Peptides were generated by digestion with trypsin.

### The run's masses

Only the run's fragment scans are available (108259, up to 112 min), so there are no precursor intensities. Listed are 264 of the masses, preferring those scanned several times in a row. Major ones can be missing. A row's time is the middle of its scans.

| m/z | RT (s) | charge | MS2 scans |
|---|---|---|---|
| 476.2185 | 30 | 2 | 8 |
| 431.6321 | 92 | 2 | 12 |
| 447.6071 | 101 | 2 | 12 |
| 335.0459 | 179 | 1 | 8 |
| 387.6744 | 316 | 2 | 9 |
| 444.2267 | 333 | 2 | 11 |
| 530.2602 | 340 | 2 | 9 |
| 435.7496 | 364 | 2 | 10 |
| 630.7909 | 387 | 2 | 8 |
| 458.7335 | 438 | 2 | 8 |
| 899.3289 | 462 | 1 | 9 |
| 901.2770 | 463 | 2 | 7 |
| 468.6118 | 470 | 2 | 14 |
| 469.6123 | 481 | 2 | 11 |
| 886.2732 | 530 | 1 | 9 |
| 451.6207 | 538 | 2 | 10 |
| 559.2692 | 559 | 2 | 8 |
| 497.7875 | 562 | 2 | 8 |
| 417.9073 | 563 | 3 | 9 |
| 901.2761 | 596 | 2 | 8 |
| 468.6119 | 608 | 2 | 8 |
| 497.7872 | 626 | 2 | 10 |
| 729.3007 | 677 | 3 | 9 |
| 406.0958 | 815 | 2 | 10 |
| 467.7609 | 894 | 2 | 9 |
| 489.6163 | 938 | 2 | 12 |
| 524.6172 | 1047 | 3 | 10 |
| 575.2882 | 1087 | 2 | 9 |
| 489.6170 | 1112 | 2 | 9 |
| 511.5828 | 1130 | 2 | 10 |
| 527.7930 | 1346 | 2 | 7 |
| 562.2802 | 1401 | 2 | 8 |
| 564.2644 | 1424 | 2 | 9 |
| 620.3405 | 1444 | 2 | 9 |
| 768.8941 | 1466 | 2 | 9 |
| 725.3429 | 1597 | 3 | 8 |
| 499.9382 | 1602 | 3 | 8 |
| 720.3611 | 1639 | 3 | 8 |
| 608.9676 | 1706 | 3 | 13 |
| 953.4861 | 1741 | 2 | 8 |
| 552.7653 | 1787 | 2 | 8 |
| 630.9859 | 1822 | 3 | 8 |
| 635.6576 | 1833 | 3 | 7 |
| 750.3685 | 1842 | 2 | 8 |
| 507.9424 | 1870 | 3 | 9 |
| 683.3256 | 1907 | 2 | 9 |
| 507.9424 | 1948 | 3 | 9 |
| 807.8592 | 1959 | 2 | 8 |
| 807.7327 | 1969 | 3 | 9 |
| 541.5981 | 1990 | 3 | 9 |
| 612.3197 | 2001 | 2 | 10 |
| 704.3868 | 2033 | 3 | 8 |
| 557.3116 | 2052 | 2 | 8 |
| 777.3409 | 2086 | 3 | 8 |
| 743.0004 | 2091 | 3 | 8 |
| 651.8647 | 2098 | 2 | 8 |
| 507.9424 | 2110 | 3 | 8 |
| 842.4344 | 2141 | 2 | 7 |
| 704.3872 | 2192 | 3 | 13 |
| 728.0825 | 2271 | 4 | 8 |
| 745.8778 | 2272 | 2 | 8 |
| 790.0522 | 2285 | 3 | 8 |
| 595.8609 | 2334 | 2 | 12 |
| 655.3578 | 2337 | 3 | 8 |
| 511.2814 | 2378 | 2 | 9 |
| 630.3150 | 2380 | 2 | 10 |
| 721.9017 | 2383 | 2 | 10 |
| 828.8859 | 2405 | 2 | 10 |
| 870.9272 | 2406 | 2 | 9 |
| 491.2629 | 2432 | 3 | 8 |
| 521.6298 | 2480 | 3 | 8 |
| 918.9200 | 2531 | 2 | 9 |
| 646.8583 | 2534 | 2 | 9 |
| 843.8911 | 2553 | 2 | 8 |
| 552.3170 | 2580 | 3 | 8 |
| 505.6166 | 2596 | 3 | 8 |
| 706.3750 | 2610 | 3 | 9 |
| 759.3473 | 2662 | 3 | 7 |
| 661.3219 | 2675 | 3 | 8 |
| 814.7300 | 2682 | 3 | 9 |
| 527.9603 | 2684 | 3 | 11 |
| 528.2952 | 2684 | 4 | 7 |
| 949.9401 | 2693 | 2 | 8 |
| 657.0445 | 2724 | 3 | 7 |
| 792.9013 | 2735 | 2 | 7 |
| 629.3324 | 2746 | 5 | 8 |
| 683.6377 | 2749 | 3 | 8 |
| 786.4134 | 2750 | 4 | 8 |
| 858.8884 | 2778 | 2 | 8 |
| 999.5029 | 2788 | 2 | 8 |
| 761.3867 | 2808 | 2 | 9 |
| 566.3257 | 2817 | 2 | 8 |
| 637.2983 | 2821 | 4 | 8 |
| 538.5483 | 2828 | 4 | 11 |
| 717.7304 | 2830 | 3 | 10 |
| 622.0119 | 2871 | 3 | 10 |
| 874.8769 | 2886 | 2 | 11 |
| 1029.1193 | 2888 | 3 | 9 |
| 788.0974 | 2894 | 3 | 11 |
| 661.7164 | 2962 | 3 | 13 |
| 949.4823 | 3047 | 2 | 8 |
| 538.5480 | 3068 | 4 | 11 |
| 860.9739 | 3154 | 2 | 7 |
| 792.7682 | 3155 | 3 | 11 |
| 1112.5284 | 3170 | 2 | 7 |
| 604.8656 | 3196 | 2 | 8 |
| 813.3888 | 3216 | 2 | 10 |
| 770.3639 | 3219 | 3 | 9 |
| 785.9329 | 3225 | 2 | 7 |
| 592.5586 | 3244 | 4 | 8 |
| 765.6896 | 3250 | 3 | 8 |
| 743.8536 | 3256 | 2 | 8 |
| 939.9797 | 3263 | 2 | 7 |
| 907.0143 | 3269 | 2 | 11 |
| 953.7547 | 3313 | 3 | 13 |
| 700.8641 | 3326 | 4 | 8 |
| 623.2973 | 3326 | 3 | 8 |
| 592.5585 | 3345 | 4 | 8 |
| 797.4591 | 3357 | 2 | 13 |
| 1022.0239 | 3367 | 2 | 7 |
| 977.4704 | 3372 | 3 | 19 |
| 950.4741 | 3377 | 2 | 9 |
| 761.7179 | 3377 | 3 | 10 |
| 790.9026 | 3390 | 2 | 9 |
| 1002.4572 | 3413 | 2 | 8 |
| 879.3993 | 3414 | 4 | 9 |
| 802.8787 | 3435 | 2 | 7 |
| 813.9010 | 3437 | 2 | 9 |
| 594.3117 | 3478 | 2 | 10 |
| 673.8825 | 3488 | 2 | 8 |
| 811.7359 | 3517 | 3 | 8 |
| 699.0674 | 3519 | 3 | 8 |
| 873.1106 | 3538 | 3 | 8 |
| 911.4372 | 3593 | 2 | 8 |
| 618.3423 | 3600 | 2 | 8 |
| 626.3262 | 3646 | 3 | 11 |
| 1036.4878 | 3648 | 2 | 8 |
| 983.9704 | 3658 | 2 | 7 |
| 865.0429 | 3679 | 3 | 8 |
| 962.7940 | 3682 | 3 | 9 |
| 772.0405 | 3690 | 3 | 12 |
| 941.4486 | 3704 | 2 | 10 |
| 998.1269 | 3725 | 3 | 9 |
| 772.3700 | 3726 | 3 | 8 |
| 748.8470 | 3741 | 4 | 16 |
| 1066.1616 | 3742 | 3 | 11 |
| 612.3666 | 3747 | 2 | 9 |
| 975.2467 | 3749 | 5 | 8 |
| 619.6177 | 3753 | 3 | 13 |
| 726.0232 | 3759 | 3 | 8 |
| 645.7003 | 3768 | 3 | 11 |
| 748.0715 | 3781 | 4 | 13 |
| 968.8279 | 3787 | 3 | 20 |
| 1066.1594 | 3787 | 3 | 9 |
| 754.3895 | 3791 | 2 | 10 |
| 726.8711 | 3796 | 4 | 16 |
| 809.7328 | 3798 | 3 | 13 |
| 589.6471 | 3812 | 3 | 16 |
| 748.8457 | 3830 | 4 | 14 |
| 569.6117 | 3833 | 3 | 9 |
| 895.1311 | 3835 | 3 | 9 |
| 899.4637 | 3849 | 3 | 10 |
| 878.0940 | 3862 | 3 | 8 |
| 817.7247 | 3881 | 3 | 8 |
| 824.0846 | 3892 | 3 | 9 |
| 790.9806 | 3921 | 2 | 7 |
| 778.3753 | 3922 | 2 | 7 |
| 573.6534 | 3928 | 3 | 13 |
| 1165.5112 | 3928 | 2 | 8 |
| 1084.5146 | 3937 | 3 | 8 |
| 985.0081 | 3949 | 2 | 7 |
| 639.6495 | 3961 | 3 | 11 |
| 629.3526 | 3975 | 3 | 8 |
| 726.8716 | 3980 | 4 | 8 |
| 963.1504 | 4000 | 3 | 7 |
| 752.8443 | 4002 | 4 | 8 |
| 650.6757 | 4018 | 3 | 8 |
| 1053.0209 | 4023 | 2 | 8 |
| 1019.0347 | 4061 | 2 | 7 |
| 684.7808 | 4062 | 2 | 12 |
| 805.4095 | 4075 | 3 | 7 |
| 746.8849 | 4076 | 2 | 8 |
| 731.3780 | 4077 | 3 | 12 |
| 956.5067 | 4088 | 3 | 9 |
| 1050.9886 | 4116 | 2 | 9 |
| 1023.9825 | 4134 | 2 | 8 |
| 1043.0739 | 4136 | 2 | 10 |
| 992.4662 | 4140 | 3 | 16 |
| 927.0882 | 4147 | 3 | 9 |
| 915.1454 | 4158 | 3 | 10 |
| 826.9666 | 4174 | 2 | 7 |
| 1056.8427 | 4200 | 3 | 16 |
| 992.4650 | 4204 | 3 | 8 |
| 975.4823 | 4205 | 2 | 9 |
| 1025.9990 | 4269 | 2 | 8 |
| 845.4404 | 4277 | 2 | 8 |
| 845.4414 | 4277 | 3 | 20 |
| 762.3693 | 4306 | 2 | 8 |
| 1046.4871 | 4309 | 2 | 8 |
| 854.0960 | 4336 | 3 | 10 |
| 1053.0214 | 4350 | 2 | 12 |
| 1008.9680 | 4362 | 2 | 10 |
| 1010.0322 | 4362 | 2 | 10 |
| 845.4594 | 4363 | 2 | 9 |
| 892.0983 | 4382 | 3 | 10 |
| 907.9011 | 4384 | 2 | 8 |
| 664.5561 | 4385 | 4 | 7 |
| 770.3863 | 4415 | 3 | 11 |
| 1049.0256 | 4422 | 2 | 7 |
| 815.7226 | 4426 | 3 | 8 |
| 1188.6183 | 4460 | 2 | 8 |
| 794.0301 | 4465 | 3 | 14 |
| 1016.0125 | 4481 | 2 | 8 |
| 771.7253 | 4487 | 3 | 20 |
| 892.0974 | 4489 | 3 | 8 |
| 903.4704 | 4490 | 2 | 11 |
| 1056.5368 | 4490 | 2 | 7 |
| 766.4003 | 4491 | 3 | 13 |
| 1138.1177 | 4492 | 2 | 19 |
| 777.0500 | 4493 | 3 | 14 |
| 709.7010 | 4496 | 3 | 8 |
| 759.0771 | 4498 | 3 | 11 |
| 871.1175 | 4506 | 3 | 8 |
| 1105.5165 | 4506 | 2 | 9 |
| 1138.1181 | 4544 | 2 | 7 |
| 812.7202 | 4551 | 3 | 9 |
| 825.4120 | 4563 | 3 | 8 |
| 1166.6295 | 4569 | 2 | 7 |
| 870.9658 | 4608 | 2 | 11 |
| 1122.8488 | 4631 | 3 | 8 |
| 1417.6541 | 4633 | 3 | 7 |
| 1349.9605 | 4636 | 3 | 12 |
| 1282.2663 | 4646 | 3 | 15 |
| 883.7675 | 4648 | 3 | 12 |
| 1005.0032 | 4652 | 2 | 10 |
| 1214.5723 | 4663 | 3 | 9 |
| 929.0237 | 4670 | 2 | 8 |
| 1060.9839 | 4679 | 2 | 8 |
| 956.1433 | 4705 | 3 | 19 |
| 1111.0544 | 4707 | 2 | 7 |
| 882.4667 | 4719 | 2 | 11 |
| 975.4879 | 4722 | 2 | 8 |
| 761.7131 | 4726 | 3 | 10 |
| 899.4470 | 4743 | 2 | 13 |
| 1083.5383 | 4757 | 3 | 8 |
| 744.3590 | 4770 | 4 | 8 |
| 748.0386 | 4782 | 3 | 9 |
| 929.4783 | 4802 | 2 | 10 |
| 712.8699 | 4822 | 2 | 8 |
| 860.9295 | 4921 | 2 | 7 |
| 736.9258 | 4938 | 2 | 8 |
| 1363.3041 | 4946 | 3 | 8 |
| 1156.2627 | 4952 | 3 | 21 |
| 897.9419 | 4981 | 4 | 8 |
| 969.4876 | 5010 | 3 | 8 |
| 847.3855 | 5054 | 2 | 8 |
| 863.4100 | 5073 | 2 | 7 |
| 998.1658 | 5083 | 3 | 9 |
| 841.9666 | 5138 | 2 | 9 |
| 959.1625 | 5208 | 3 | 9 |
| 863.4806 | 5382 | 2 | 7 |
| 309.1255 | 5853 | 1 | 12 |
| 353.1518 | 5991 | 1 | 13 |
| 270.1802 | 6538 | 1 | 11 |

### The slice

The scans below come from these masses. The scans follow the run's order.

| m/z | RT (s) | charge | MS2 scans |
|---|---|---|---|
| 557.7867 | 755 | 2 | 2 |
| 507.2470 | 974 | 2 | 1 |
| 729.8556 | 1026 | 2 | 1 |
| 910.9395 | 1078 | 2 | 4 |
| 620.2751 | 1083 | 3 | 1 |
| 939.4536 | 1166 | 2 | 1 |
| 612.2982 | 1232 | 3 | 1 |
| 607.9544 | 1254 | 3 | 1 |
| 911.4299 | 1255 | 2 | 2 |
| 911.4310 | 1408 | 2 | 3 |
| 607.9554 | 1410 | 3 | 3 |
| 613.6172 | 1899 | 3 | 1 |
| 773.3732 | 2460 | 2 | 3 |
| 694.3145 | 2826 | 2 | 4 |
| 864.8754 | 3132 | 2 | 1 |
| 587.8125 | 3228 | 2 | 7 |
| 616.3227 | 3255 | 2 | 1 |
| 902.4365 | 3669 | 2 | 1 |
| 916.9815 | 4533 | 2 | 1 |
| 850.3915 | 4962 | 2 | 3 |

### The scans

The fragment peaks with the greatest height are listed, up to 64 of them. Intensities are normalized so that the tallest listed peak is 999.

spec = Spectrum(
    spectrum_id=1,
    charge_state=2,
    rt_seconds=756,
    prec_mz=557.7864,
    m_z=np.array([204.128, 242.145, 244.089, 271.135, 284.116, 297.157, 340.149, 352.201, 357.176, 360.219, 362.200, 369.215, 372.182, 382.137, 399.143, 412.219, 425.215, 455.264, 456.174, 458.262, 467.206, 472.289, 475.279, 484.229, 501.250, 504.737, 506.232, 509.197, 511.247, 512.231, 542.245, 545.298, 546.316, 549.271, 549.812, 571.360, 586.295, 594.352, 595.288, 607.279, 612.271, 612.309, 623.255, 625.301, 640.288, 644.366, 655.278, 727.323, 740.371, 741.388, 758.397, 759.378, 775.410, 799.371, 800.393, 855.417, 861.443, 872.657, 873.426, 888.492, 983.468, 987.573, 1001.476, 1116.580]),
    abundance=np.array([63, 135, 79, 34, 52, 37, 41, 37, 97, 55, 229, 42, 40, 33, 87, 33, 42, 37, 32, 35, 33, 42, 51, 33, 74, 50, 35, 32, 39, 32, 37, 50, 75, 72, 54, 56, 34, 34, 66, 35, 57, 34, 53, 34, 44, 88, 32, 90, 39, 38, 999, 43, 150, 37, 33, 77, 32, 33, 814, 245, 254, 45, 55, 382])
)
Candidate sequences:
#1 LQDPDAINTK (99%)
Assigned peaks:
b2: 242.145
internal QD: 244.089
b3-NH3: 340.149
b3: 357.176
y3: 362.200
y4-NH3: 458.262
y4: 475.279
y9^2+: 501.250
internal PDAIN: 511.247
y5: 546.316
p-NH3^2+: 549.271
b6-NH3: 623.255
b6: 640.288
y7-NH3: 741.388
y7: 758.397
y8-H2O: 855.417
y8: 873.426
y9-H2O: 983.468
y9: 1001.476

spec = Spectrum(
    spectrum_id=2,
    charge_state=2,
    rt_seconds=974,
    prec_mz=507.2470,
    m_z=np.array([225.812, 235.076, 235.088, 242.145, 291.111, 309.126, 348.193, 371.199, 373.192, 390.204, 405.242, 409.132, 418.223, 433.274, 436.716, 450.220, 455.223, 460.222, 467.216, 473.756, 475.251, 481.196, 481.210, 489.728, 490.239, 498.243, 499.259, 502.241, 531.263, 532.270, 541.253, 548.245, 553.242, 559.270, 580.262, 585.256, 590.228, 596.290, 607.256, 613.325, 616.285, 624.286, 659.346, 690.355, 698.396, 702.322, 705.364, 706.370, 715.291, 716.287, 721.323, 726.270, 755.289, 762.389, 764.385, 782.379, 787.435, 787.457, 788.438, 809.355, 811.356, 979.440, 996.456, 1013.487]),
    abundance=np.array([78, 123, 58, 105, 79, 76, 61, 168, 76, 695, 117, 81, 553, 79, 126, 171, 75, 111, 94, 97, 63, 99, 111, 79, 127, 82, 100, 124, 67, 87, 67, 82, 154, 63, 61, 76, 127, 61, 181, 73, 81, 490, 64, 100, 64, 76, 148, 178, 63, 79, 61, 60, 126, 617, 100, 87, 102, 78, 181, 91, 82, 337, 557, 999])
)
Candidate sequences:
#1 NHGPFAWGK (75%)
Assigned peaks:
b2-NH3: 235.076
b3: 309.126
y3-NH3: 373.192
y3: 390.204
y8^2+: 450.220
p-H2O^2+: 498.243
b5: 553.242
a6: 596.290
b6-NH3: 607.256
b6: 624.286
y6: 705.364
y7: 762.389
p: 1013.487

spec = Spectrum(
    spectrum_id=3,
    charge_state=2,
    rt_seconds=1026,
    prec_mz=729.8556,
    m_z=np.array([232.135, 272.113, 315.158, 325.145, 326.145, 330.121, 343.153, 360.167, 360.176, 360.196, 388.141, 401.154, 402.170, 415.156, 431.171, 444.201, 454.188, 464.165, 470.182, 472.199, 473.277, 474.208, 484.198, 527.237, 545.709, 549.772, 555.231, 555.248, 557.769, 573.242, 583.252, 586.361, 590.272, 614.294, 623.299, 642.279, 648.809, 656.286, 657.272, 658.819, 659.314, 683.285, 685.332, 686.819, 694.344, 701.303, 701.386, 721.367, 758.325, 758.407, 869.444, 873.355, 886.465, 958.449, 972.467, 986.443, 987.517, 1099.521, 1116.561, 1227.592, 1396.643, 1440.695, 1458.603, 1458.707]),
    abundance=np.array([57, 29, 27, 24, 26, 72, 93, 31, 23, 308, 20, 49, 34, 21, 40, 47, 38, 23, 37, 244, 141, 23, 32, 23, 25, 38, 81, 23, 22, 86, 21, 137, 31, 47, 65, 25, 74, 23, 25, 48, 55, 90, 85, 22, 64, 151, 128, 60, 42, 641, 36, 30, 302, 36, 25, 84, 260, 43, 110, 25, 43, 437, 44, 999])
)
Candidate sequences:
#1 AAEETQENLIQGR (99%)
Assigned peaks:
y2: 232.135
y3: 360.196
y4: 473.277
b5-H2O: 484.198
y5: 586.361
y11^2+: 658.819
y12-H2O^2+: 685.332
y12^2+: 694.344
b8: 873.355
a9: 958.449
b9: 986.443
b10: 1099.521
b11: 1227.592
p: 1458.707

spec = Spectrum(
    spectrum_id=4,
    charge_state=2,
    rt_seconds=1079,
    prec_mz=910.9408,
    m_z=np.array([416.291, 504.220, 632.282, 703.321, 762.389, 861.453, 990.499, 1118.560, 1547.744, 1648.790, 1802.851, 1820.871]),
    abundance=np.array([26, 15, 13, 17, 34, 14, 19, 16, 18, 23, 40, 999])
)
Candidate sequences:
#1 TATTEQAQEVC(+57.02)ADIRK (99%)
Assigned peaks:
y3: 416.291
b5: 504.220
b6: 632.282
b7: 703.321
y6: 762.389
y7: 861.453
y8: 990.499
y9: 1118.560
y13: 1547.744
y14: 1648.790
p: 1820.871

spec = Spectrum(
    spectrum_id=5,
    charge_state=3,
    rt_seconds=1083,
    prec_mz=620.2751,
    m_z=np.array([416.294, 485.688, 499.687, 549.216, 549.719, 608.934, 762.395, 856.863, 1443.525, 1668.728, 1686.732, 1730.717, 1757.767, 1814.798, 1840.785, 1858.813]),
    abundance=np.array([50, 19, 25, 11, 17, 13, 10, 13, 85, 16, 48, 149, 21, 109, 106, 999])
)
Candidate sequences:
#1 TATTEQAQEVC(+57.02)ADIRK with a calcium ion in place of two protons (+37.947 Da); the site is not settled (40%)
Assigned peaks:
y3: 416.294
y6: 762.395
b15^2+: 856.863
b13: 1443.525
y14-H2O: 1668.728
y14: 1686.732
y15: 1757.767
p: 1858.813

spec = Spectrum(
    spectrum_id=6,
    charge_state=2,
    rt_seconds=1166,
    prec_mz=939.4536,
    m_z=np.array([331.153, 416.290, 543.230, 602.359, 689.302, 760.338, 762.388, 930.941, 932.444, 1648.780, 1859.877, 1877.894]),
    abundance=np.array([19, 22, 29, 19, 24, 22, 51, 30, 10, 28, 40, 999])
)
Candidate sequences:
#1 (+57.02)-TATTEQAQEVC(+57.02)ADIRK (40%)
Assigned peaks:
b3: 331.153
y3: 416.290
b5-H2O: 543.230
y5: 602.359
b6: 689.302
b7: 760.338
y6: 762.388
p-NH3^2+: 930.941
y14: 1648.780
p: 1877.894

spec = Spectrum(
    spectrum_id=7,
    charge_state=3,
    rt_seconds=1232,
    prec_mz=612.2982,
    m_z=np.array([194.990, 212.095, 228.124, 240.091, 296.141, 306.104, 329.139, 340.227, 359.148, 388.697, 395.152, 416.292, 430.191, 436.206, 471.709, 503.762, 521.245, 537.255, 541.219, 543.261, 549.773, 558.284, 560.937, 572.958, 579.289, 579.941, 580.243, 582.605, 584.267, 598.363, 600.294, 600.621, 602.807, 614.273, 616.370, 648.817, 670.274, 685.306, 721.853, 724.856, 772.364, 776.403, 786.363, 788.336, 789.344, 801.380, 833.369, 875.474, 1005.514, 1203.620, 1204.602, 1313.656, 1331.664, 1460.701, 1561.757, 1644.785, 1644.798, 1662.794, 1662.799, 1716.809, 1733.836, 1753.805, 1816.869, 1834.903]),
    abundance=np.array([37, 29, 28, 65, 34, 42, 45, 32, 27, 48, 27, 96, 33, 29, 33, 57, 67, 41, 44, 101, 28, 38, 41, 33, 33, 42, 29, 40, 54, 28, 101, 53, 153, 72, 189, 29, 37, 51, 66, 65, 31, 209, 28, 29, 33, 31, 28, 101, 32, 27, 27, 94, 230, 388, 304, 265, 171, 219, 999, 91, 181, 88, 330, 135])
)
Candidate sequences: unidentified

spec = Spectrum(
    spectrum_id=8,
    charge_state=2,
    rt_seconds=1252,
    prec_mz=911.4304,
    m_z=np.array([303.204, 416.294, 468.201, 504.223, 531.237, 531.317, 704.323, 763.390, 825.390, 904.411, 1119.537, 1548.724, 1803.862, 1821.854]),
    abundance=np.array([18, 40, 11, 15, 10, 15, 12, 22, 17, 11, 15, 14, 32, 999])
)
Against scan 4, this peptide measures about 0.98 Da heavier. Recurring here: that scan's b5 and y3. Moved by the same mass: scan 4's y9 to 1119.537, y13 to 1548.724.
Candidate sequences:
#1 TATTEQAQ(+0.98)EVC(+57.02)ADIRK (80%)
Assigned peaks:
y3: 416.294
b5: 504.223
y4: 531.317
y14^2+: 825.390
y9: 1119.537
y13: 1548.724
p: 1821.854

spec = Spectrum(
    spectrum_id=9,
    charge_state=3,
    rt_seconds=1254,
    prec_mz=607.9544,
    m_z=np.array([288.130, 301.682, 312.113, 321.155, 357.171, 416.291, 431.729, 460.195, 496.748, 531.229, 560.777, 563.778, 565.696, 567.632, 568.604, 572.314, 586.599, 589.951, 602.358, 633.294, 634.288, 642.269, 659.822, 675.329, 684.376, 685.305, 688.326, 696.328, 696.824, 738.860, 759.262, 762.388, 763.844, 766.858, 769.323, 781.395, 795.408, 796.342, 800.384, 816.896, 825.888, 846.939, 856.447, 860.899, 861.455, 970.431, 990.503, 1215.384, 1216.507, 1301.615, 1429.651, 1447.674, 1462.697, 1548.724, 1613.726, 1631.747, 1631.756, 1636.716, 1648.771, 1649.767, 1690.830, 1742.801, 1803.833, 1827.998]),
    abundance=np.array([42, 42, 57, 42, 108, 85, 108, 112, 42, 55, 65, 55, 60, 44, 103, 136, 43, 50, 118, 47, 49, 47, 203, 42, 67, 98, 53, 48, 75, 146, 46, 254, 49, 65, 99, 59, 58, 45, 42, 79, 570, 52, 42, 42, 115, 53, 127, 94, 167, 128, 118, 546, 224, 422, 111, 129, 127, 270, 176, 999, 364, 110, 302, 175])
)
Relative to scan 4, this peptide measures about 0.97 Da heavier. Shared peaks include scan 4's y3, y6, y7 and y8. Moved by the same mass: scan 4's y13 to 1548.724, y14 to 1649.767.
Candidate sequences:
#1 TATTEQAQ(+0.98)EVC(+57.02)ADIRK (75%)
#2 TATTEQ(+0.98)AQEVC(+57.02)ADIRK (20%)
Assigned peaks under the best match:
y5^2+: 301.682
b4-H2O: 357.171
y3: 416.291
y5: 602.358
y11^2+: 659.822
b7-H2O: 685.305
y6: 762.388
y15^2+: 860.899
y7: 861.455
y8: 990.503
y11-NH3: 1301.615
y12: 1447.674
y13: 1548.724
y14-H2O: 1631.756
y14: 1649.767

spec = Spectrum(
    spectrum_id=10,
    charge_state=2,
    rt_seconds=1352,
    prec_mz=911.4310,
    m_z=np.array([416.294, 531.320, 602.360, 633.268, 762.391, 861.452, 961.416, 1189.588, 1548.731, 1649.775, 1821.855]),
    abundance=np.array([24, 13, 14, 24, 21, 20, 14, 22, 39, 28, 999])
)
Against scan 4, this peptide measures about 0.98 Da heavier. Shared peaks include scan 4's y3, y6 and y7. Shifted by that mass: that scan's b6 to 633.268, y13 to 1548.731, y14 to 1649.775.
Candidate sequences:
#1 TATTEQ(+0.98)AQEVC(+57.02)ADIRK (95%)
Assigned peaks:
y3: 416.294
y4: 531.320
y5: 602.360
b6: 633.268
y6: 762.391
y7: 861.452
b9: 961.416
y10: 1189.588
y13: 1548.731
y14: 1649.775
p: 1821.855

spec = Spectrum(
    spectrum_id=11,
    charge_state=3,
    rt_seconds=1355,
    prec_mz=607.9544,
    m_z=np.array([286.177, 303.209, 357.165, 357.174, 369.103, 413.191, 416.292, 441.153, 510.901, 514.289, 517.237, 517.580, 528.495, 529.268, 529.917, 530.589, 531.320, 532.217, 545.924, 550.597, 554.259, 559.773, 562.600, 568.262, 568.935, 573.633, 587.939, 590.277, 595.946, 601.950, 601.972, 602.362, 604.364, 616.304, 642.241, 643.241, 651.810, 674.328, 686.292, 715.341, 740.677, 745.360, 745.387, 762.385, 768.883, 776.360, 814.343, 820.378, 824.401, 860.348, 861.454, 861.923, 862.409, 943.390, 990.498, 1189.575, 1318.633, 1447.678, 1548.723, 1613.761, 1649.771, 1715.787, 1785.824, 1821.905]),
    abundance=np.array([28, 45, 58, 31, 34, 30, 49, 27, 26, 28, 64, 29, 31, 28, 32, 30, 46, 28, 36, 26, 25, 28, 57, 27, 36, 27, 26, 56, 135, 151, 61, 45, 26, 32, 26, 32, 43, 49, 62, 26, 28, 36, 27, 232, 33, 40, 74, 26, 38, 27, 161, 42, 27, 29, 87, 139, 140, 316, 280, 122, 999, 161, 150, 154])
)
The same neutral mass as scan 10, in a different charge state and at about the same time. The peaks in common include scan 10's y3, y4, y5, y6, y7, y13 and y14.
Candidate sequences:
#1 TATTEQ(+0.98)AQEVC(+57.02)ADIRK (95%)
Assigned peaks:
y2: 303.209
b4-H2O: 357.174
y3: 416.292
y4-NH3: 514.289
y4: 531.320
y14^3+: 550.597
p-H2O^3+: 601.950
y5: 602.362
b7-H2O: 686.292
y12-H2O^2+: 715.341
y6-NH3: 745.360
y6: 762.385
b8-H2O: 814.343
y7: 861.454
b9-H2O: 943.390
y8: 990.498
y11: 1318.633
y12: 1447.678
y13: 1548.723
y14: 1649.771

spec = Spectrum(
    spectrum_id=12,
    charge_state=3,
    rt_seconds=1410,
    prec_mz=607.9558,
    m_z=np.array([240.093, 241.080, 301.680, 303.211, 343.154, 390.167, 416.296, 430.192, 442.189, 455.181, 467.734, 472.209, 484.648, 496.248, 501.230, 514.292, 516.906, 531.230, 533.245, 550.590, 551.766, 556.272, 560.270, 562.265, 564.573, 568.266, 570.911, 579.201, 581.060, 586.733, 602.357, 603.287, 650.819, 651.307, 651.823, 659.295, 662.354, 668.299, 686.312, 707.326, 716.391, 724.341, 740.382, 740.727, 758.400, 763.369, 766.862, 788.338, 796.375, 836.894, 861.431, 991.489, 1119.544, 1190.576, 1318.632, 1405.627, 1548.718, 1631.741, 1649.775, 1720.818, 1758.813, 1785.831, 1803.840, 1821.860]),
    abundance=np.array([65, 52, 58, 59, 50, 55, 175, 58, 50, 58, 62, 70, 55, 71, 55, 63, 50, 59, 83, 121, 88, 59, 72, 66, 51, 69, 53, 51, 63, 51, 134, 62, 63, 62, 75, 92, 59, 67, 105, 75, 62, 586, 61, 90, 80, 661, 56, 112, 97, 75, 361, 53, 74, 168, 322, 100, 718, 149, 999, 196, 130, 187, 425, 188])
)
Candidate sequences:
#1 TATTEQAQ(+0.98)EVC(+57.02)ADIRK (35%)
Assigned peaks:
y5^2+: 301.680
y2: 303.211
y3: 416.296
internal TEQA: 430.192
y4-NH3: 514.292
y9-NH3^2+: 551.766
y9^2+: 560.270
y5: 602.357
y11-H2O^2+: 650.819
y11-NH3^2+: 651.307
y12^2+: 724.341
y9: 1119.544
y10: 1190.576
y11: 1318.632
y13: 1548.718
y14-H2O: 1631.741
y14: 1649.775
y15: 1720.818
p: 1821.860

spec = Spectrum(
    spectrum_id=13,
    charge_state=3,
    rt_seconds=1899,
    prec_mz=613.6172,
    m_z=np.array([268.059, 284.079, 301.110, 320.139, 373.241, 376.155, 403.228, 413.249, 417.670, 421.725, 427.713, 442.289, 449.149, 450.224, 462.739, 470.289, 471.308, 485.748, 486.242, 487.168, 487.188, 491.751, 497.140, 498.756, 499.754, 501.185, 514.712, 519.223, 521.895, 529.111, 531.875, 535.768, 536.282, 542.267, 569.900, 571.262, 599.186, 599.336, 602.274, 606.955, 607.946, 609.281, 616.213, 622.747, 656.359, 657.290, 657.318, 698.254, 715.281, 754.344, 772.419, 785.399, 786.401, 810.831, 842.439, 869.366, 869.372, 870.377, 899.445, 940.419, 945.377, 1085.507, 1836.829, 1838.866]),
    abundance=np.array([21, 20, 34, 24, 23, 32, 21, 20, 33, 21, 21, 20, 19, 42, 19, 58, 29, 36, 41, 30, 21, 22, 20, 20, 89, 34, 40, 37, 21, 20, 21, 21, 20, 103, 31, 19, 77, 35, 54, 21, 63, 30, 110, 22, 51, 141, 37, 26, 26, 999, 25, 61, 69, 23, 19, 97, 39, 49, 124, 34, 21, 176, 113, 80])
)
Candidate sequences:
#1 KELVEGENADPDYFGR (99%)
Assigned peaks:
internal GEN: 301.110
b8^2+: 450.224
b4: 470.289
b9^2+: 485.748
y9-NH3^2+: 519.223
y4: 542.267
b5: 599.336
p-NH3^3+: 607.946
b6: 656.359
y5: 657.290
y6: 754.344
b7: 785.399
y7: 869.372
b8: 899.445
y8: 940.419
b10: 1085.507

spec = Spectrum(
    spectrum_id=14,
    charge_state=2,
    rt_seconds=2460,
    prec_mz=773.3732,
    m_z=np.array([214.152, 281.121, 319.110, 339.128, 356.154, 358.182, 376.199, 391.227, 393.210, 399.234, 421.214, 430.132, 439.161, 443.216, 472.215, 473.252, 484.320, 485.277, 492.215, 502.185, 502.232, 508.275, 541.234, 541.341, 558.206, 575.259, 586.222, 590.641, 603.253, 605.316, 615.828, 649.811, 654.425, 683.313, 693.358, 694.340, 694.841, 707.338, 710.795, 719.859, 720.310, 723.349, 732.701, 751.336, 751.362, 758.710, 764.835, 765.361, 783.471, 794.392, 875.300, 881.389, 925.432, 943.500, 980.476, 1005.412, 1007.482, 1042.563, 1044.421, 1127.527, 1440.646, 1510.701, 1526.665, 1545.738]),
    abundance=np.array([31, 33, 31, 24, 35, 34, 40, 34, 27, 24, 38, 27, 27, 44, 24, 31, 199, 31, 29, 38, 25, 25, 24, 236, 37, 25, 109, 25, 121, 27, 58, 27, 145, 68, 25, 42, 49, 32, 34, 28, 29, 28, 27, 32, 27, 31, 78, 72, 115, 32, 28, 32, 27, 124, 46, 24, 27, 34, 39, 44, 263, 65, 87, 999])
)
Candidate sequences:
#1 TGC(+57.02)QGVC(+57.02)ELGPLVR (99%)
Assigned peaks:
b3: 319.110
b4-NH3: 430.132
y4: 484.320
internal VC(+57.02)EL: 502.232
y5: 541.341
a6: 575.259
b6-NH3: 586.222
b6: 603.253
y11-H2O^2+: 605.316
y6: 654.425
y12^2+: 694.340
y12^2+ isotope: 694.841
y7: 783.471
b8-NH3: 875.300
y8: 943.500
b9: 1005.412
y9: 1042.563
b10-H2O: 1044.421
p: 1545.738

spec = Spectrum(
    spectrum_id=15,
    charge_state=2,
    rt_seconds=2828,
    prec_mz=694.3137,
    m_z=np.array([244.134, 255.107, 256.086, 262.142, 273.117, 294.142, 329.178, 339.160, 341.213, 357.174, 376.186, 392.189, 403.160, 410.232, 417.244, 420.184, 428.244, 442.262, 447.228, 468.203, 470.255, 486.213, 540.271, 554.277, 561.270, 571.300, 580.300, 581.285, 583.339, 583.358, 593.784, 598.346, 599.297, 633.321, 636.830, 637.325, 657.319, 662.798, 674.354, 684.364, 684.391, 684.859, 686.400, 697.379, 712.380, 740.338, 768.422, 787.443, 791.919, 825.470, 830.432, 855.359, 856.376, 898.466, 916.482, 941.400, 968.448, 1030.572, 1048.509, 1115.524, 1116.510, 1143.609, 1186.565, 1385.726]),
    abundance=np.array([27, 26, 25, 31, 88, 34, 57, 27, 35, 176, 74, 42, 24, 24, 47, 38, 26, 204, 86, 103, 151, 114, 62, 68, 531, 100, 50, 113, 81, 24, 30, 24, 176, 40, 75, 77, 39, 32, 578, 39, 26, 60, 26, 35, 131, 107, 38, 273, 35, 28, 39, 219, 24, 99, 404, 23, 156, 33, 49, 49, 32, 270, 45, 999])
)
Candidate sequences:
#1 NSAFLDC(+57.02)YIER (90%)
Assigned peaks:
b3-H2O: 255.107
b3: 273.117
a4: 392.189
b4-NH3: 403.160
y3: 417.244
b4: 420.184
y4: 580.300
y9^2+: 593.784
y5: 740.338
y6: 855.359
y7: 968.448
y8: 1115.524
y9: 1186.565

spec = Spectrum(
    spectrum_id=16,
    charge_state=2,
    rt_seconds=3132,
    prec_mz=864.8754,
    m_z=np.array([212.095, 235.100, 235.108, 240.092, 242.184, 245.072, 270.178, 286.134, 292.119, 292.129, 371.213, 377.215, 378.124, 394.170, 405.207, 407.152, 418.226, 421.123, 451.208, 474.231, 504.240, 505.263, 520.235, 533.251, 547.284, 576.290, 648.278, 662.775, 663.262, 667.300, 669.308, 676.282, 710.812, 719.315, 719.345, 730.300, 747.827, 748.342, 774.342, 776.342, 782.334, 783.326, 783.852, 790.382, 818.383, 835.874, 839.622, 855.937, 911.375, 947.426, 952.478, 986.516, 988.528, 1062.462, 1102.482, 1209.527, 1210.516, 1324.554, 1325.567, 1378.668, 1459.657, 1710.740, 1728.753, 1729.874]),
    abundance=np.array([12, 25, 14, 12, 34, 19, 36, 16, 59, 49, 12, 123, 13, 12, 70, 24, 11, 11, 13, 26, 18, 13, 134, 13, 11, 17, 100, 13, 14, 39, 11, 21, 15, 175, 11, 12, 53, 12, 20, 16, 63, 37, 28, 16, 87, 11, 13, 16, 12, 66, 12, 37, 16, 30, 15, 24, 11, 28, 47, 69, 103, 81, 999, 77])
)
Candidate sequences:
#1 YAGIDFDEVADDEAAK (99%)
Assigned peaks:
b2: 235.108
b3: 292.129
a4: 377.215
internal DFD: 378.124
b4: 405.207
y4: 418.226
b5: 520.235
y5: 533.251
y6: 648.278
y12^2+: 662.775
b6: 667.300
y13-NH3^2+: 710.812
y7: 719.315
y14^2+: 747.827
y15-H2O^2+: 774.342
b7: 782.334
y8: 818.383
b8: 911.375
y9: 947.426
y10: 1062.462
y11: 1209.527
y12: 1324.554
p: 1728.753

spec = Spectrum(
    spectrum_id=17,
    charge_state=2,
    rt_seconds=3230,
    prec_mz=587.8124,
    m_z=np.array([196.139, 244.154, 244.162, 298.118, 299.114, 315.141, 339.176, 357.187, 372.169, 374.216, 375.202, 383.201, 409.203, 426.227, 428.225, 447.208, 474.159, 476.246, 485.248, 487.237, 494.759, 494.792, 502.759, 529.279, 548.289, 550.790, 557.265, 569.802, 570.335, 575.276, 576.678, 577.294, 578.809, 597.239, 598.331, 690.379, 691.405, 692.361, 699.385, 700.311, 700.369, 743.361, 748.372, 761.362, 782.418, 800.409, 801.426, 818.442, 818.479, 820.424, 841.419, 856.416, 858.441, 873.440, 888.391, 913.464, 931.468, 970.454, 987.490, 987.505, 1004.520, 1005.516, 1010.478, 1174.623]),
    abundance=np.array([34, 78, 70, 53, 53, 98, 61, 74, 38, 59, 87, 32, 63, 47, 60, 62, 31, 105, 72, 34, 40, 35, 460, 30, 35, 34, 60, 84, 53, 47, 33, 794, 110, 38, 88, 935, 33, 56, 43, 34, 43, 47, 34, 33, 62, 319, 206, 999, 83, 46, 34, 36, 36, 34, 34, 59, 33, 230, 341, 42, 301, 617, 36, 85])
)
Candidate sequences:
#1 GLWQITTMPK (99%)
Assigned peaks:
y2: 244.162
internal WQ: 315.141
b3-H2O: 339.176
b3: 357.187
y3: 375.202
internal LWQ: 428.225
y4: 476.246
b4: 485.248
y8^2+: 502.759
y9-NH3^2+: 550.790
a5: 570.335
y5: 577.294
p-H2O^2+: 578.809
b5: 598.331
y6: 690.379
b6: 699.385
b7-H2O: 782.418
b7: 800.409
y7-NH3: 801.426
y7: 818.442
b8-H2O: 913.464
b8: 931.468
y8-NH3: 987.490
y8: 1004.520
p: 1174.623

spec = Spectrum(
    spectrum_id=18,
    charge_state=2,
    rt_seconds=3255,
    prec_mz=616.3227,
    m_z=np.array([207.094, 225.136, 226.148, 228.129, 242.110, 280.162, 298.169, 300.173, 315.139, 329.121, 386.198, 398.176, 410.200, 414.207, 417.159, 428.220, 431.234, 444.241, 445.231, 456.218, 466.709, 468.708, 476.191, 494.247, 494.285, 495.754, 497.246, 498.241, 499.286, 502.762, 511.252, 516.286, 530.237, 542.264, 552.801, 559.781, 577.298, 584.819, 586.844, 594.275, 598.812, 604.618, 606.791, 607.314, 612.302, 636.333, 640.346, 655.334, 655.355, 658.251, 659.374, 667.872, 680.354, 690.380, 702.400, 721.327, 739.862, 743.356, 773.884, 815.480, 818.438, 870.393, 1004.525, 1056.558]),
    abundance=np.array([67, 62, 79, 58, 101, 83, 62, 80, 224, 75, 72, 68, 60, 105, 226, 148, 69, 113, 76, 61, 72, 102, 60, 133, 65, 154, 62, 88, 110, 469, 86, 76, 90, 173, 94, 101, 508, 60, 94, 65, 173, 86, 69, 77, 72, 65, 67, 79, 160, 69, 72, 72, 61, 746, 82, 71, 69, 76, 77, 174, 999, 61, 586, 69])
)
Candidate sequences:
#1 (+57.02)-GLWQITTMPK (35%)
Assigned peaks:
b2: 228.129
b3: 414.207
internal QITT: 444.241
y8-NH3^2+: 494.247
y8^2+: 502.762
b4: 542.264
y5: 577.298
p-H2O^2+: 607.314
b5: 655.355
y6: 690.380
y7: 818.438
y8: 1004.525

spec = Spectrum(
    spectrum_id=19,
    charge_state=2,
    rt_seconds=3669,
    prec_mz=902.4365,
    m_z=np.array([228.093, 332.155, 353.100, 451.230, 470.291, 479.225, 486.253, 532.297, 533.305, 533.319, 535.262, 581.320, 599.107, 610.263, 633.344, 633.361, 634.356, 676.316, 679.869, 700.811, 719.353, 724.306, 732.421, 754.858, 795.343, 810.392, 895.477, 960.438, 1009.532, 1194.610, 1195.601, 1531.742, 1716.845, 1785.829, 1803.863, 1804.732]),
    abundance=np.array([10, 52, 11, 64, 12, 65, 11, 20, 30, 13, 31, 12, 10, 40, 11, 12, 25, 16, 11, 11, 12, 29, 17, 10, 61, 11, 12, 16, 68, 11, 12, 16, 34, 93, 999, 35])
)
Candidate sequences:
#1 SPFFMNAGGYVTGSQLK (99%)
Assigned peaks:
b3: 332.155
a4: 451.230
b4: 479.225
y5: 532.297
b5: 610.263
y6: 633.361
b6: 724.306
y7: 732.421
b7: 795.343
y15^2+: 810.392
y8: 895.477
y10: 1009.532
y12: 1194.610
y16: 1716.845
p: 1803.863

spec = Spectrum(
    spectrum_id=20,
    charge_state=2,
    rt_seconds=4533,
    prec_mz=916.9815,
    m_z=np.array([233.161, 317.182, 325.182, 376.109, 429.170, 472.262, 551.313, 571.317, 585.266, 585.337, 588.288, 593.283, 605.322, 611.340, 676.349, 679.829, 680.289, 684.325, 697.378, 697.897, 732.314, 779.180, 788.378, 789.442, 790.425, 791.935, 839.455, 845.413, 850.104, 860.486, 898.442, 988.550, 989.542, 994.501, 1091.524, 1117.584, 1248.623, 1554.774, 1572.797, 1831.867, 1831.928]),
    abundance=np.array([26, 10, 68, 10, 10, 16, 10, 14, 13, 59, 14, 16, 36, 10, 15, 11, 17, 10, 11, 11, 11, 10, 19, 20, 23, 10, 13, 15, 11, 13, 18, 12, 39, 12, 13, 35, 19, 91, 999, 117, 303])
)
Candidate sequences:
#1 FIPQVMEAGALATLSER (90%)
Assigned peaks:
a2: 233.161
internal PQVME: 585.266
b5: 585.337
y5-NH3: 588.288
y5: 605.322
y7: 789.442
b7: 845.413
y8: 860.486
b8-H2O: 898.442
y10: 988.550
y11: 1117.584
y12: 1248.623
y15-H2O: 1554.774
y15: 1572.797

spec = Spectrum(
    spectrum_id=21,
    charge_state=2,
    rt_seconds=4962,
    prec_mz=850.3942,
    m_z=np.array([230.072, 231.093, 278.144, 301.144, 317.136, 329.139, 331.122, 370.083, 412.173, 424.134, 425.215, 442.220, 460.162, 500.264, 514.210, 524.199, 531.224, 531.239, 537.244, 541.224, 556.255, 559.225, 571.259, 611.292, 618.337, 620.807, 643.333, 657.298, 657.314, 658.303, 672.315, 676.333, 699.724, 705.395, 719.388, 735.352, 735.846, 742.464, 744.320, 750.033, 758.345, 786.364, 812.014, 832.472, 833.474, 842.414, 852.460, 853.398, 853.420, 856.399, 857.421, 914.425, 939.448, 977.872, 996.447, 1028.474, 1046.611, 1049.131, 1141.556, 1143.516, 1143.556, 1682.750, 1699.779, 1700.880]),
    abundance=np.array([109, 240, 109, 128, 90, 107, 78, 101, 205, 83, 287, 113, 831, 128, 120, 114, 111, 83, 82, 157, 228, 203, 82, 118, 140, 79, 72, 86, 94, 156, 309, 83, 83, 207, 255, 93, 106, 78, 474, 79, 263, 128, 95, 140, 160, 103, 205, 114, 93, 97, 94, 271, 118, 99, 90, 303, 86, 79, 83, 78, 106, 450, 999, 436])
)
Candidate sequences:
#1 TENDVLNGLGMMFMK (99%)
Assigned peaks:
b2: 231.093
y3: 425.215
b4: 460.162
a5: 531.239
b5-H2O: 541.224
y4: 556.255
b5: 559.225
y11^2+: 620.807
b6: 672.315
y13^2+: 735.352
y6: 744.320
b7: 786.364
y7: 857.421
y8: 914.425
b9-NH3: 939.448
b10-NH3: 996.447
y9: 1028.474
y10: 1141.556
p: 1699.779

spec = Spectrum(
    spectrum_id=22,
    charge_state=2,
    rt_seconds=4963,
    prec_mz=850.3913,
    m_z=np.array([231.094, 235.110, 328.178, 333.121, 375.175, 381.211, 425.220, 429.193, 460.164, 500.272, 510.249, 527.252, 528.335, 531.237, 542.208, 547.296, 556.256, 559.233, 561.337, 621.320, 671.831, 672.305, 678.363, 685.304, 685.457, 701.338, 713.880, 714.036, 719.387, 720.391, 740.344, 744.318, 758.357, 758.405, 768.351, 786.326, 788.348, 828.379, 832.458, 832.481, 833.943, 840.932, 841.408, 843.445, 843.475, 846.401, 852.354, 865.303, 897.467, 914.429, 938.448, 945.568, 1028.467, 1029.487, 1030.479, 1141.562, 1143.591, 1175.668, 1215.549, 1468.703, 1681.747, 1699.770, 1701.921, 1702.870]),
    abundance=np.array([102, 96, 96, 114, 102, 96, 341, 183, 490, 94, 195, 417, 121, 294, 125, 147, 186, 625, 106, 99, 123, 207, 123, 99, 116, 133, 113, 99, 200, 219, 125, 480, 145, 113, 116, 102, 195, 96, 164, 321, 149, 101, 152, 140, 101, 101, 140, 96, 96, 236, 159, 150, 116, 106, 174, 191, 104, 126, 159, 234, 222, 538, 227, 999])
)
The same precursor as scan 21 and at about the same time. The peaks in common include that scan's b5, b6, y3, y4, y6, y8, y9 and y10.
Candidate sequences:
#1 TENDVLNGLGMMFMK (99%)
Assigned peaks:
b2: 231.094
y3: 425.220
b4: 460.164
a5: 531.237
b5-NH3: 542.208
y4: 556.256
b5: 559.233
b6: 672.305
y6: 744.318
b7-H2O: 768.351
y8: 914.429
b9-H2O: 938.448
y9: 1028.467
y10: 1141.562
p: 1699.770

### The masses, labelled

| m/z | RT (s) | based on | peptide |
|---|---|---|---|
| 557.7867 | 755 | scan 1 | LQDPDAINTK |
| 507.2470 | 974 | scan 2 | NHGPFAWGK (uncertain) |
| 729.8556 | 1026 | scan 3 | AAEETQENLIQGR |
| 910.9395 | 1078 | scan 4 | TATTEQAQEVC(+57.02)ADIRK |
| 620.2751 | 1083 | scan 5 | TATTEQAQEVC(+57.02)ADIRK plus a calcium ion in place of two protons (+37.947 Da), site not determined (only a guess) |
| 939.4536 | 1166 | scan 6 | (+57.02)-TATTEQAQEVC(+57.02)ADIRK (only a guess) |
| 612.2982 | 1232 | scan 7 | unlabelled |
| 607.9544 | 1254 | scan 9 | TATTEQAQ(+0.98)EVC(+57.02)ADIRK (site uncertain) |
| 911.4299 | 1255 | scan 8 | TATTEQAQ(+0.98)EVC(+57.02)ADIRK (uncertain) |
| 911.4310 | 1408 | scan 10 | TATTEQ(+0.98)AQEVC(+57.02)ADIRK |
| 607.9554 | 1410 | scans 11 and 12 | TATTEQ(+0.98)AQEVC(+57.02)ADIRK |
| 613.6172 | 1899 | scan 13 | KELVEGENADPDYFGR |
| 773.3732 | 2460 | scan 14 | TGC(+57.02)QGVC(+57.02)ELGPLVR |
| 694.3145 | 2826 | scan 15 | NSAFLDC(+57.02)YIER |
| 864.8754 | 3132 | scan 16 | YAGIDFDEVADDEAAK |
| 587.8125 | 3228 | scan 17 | GLWQITTMPK |
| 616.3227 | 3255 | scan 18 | (+57.02)-GLWQITTMPK (only a guess) |
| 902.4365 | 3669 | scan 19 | SPFFMNAGGYVTGSQLK |
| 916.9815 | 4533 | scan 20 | FIPQVMEAGALATLSER |
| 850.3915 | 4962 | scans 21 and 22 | TENDVLNGLGMMFMK |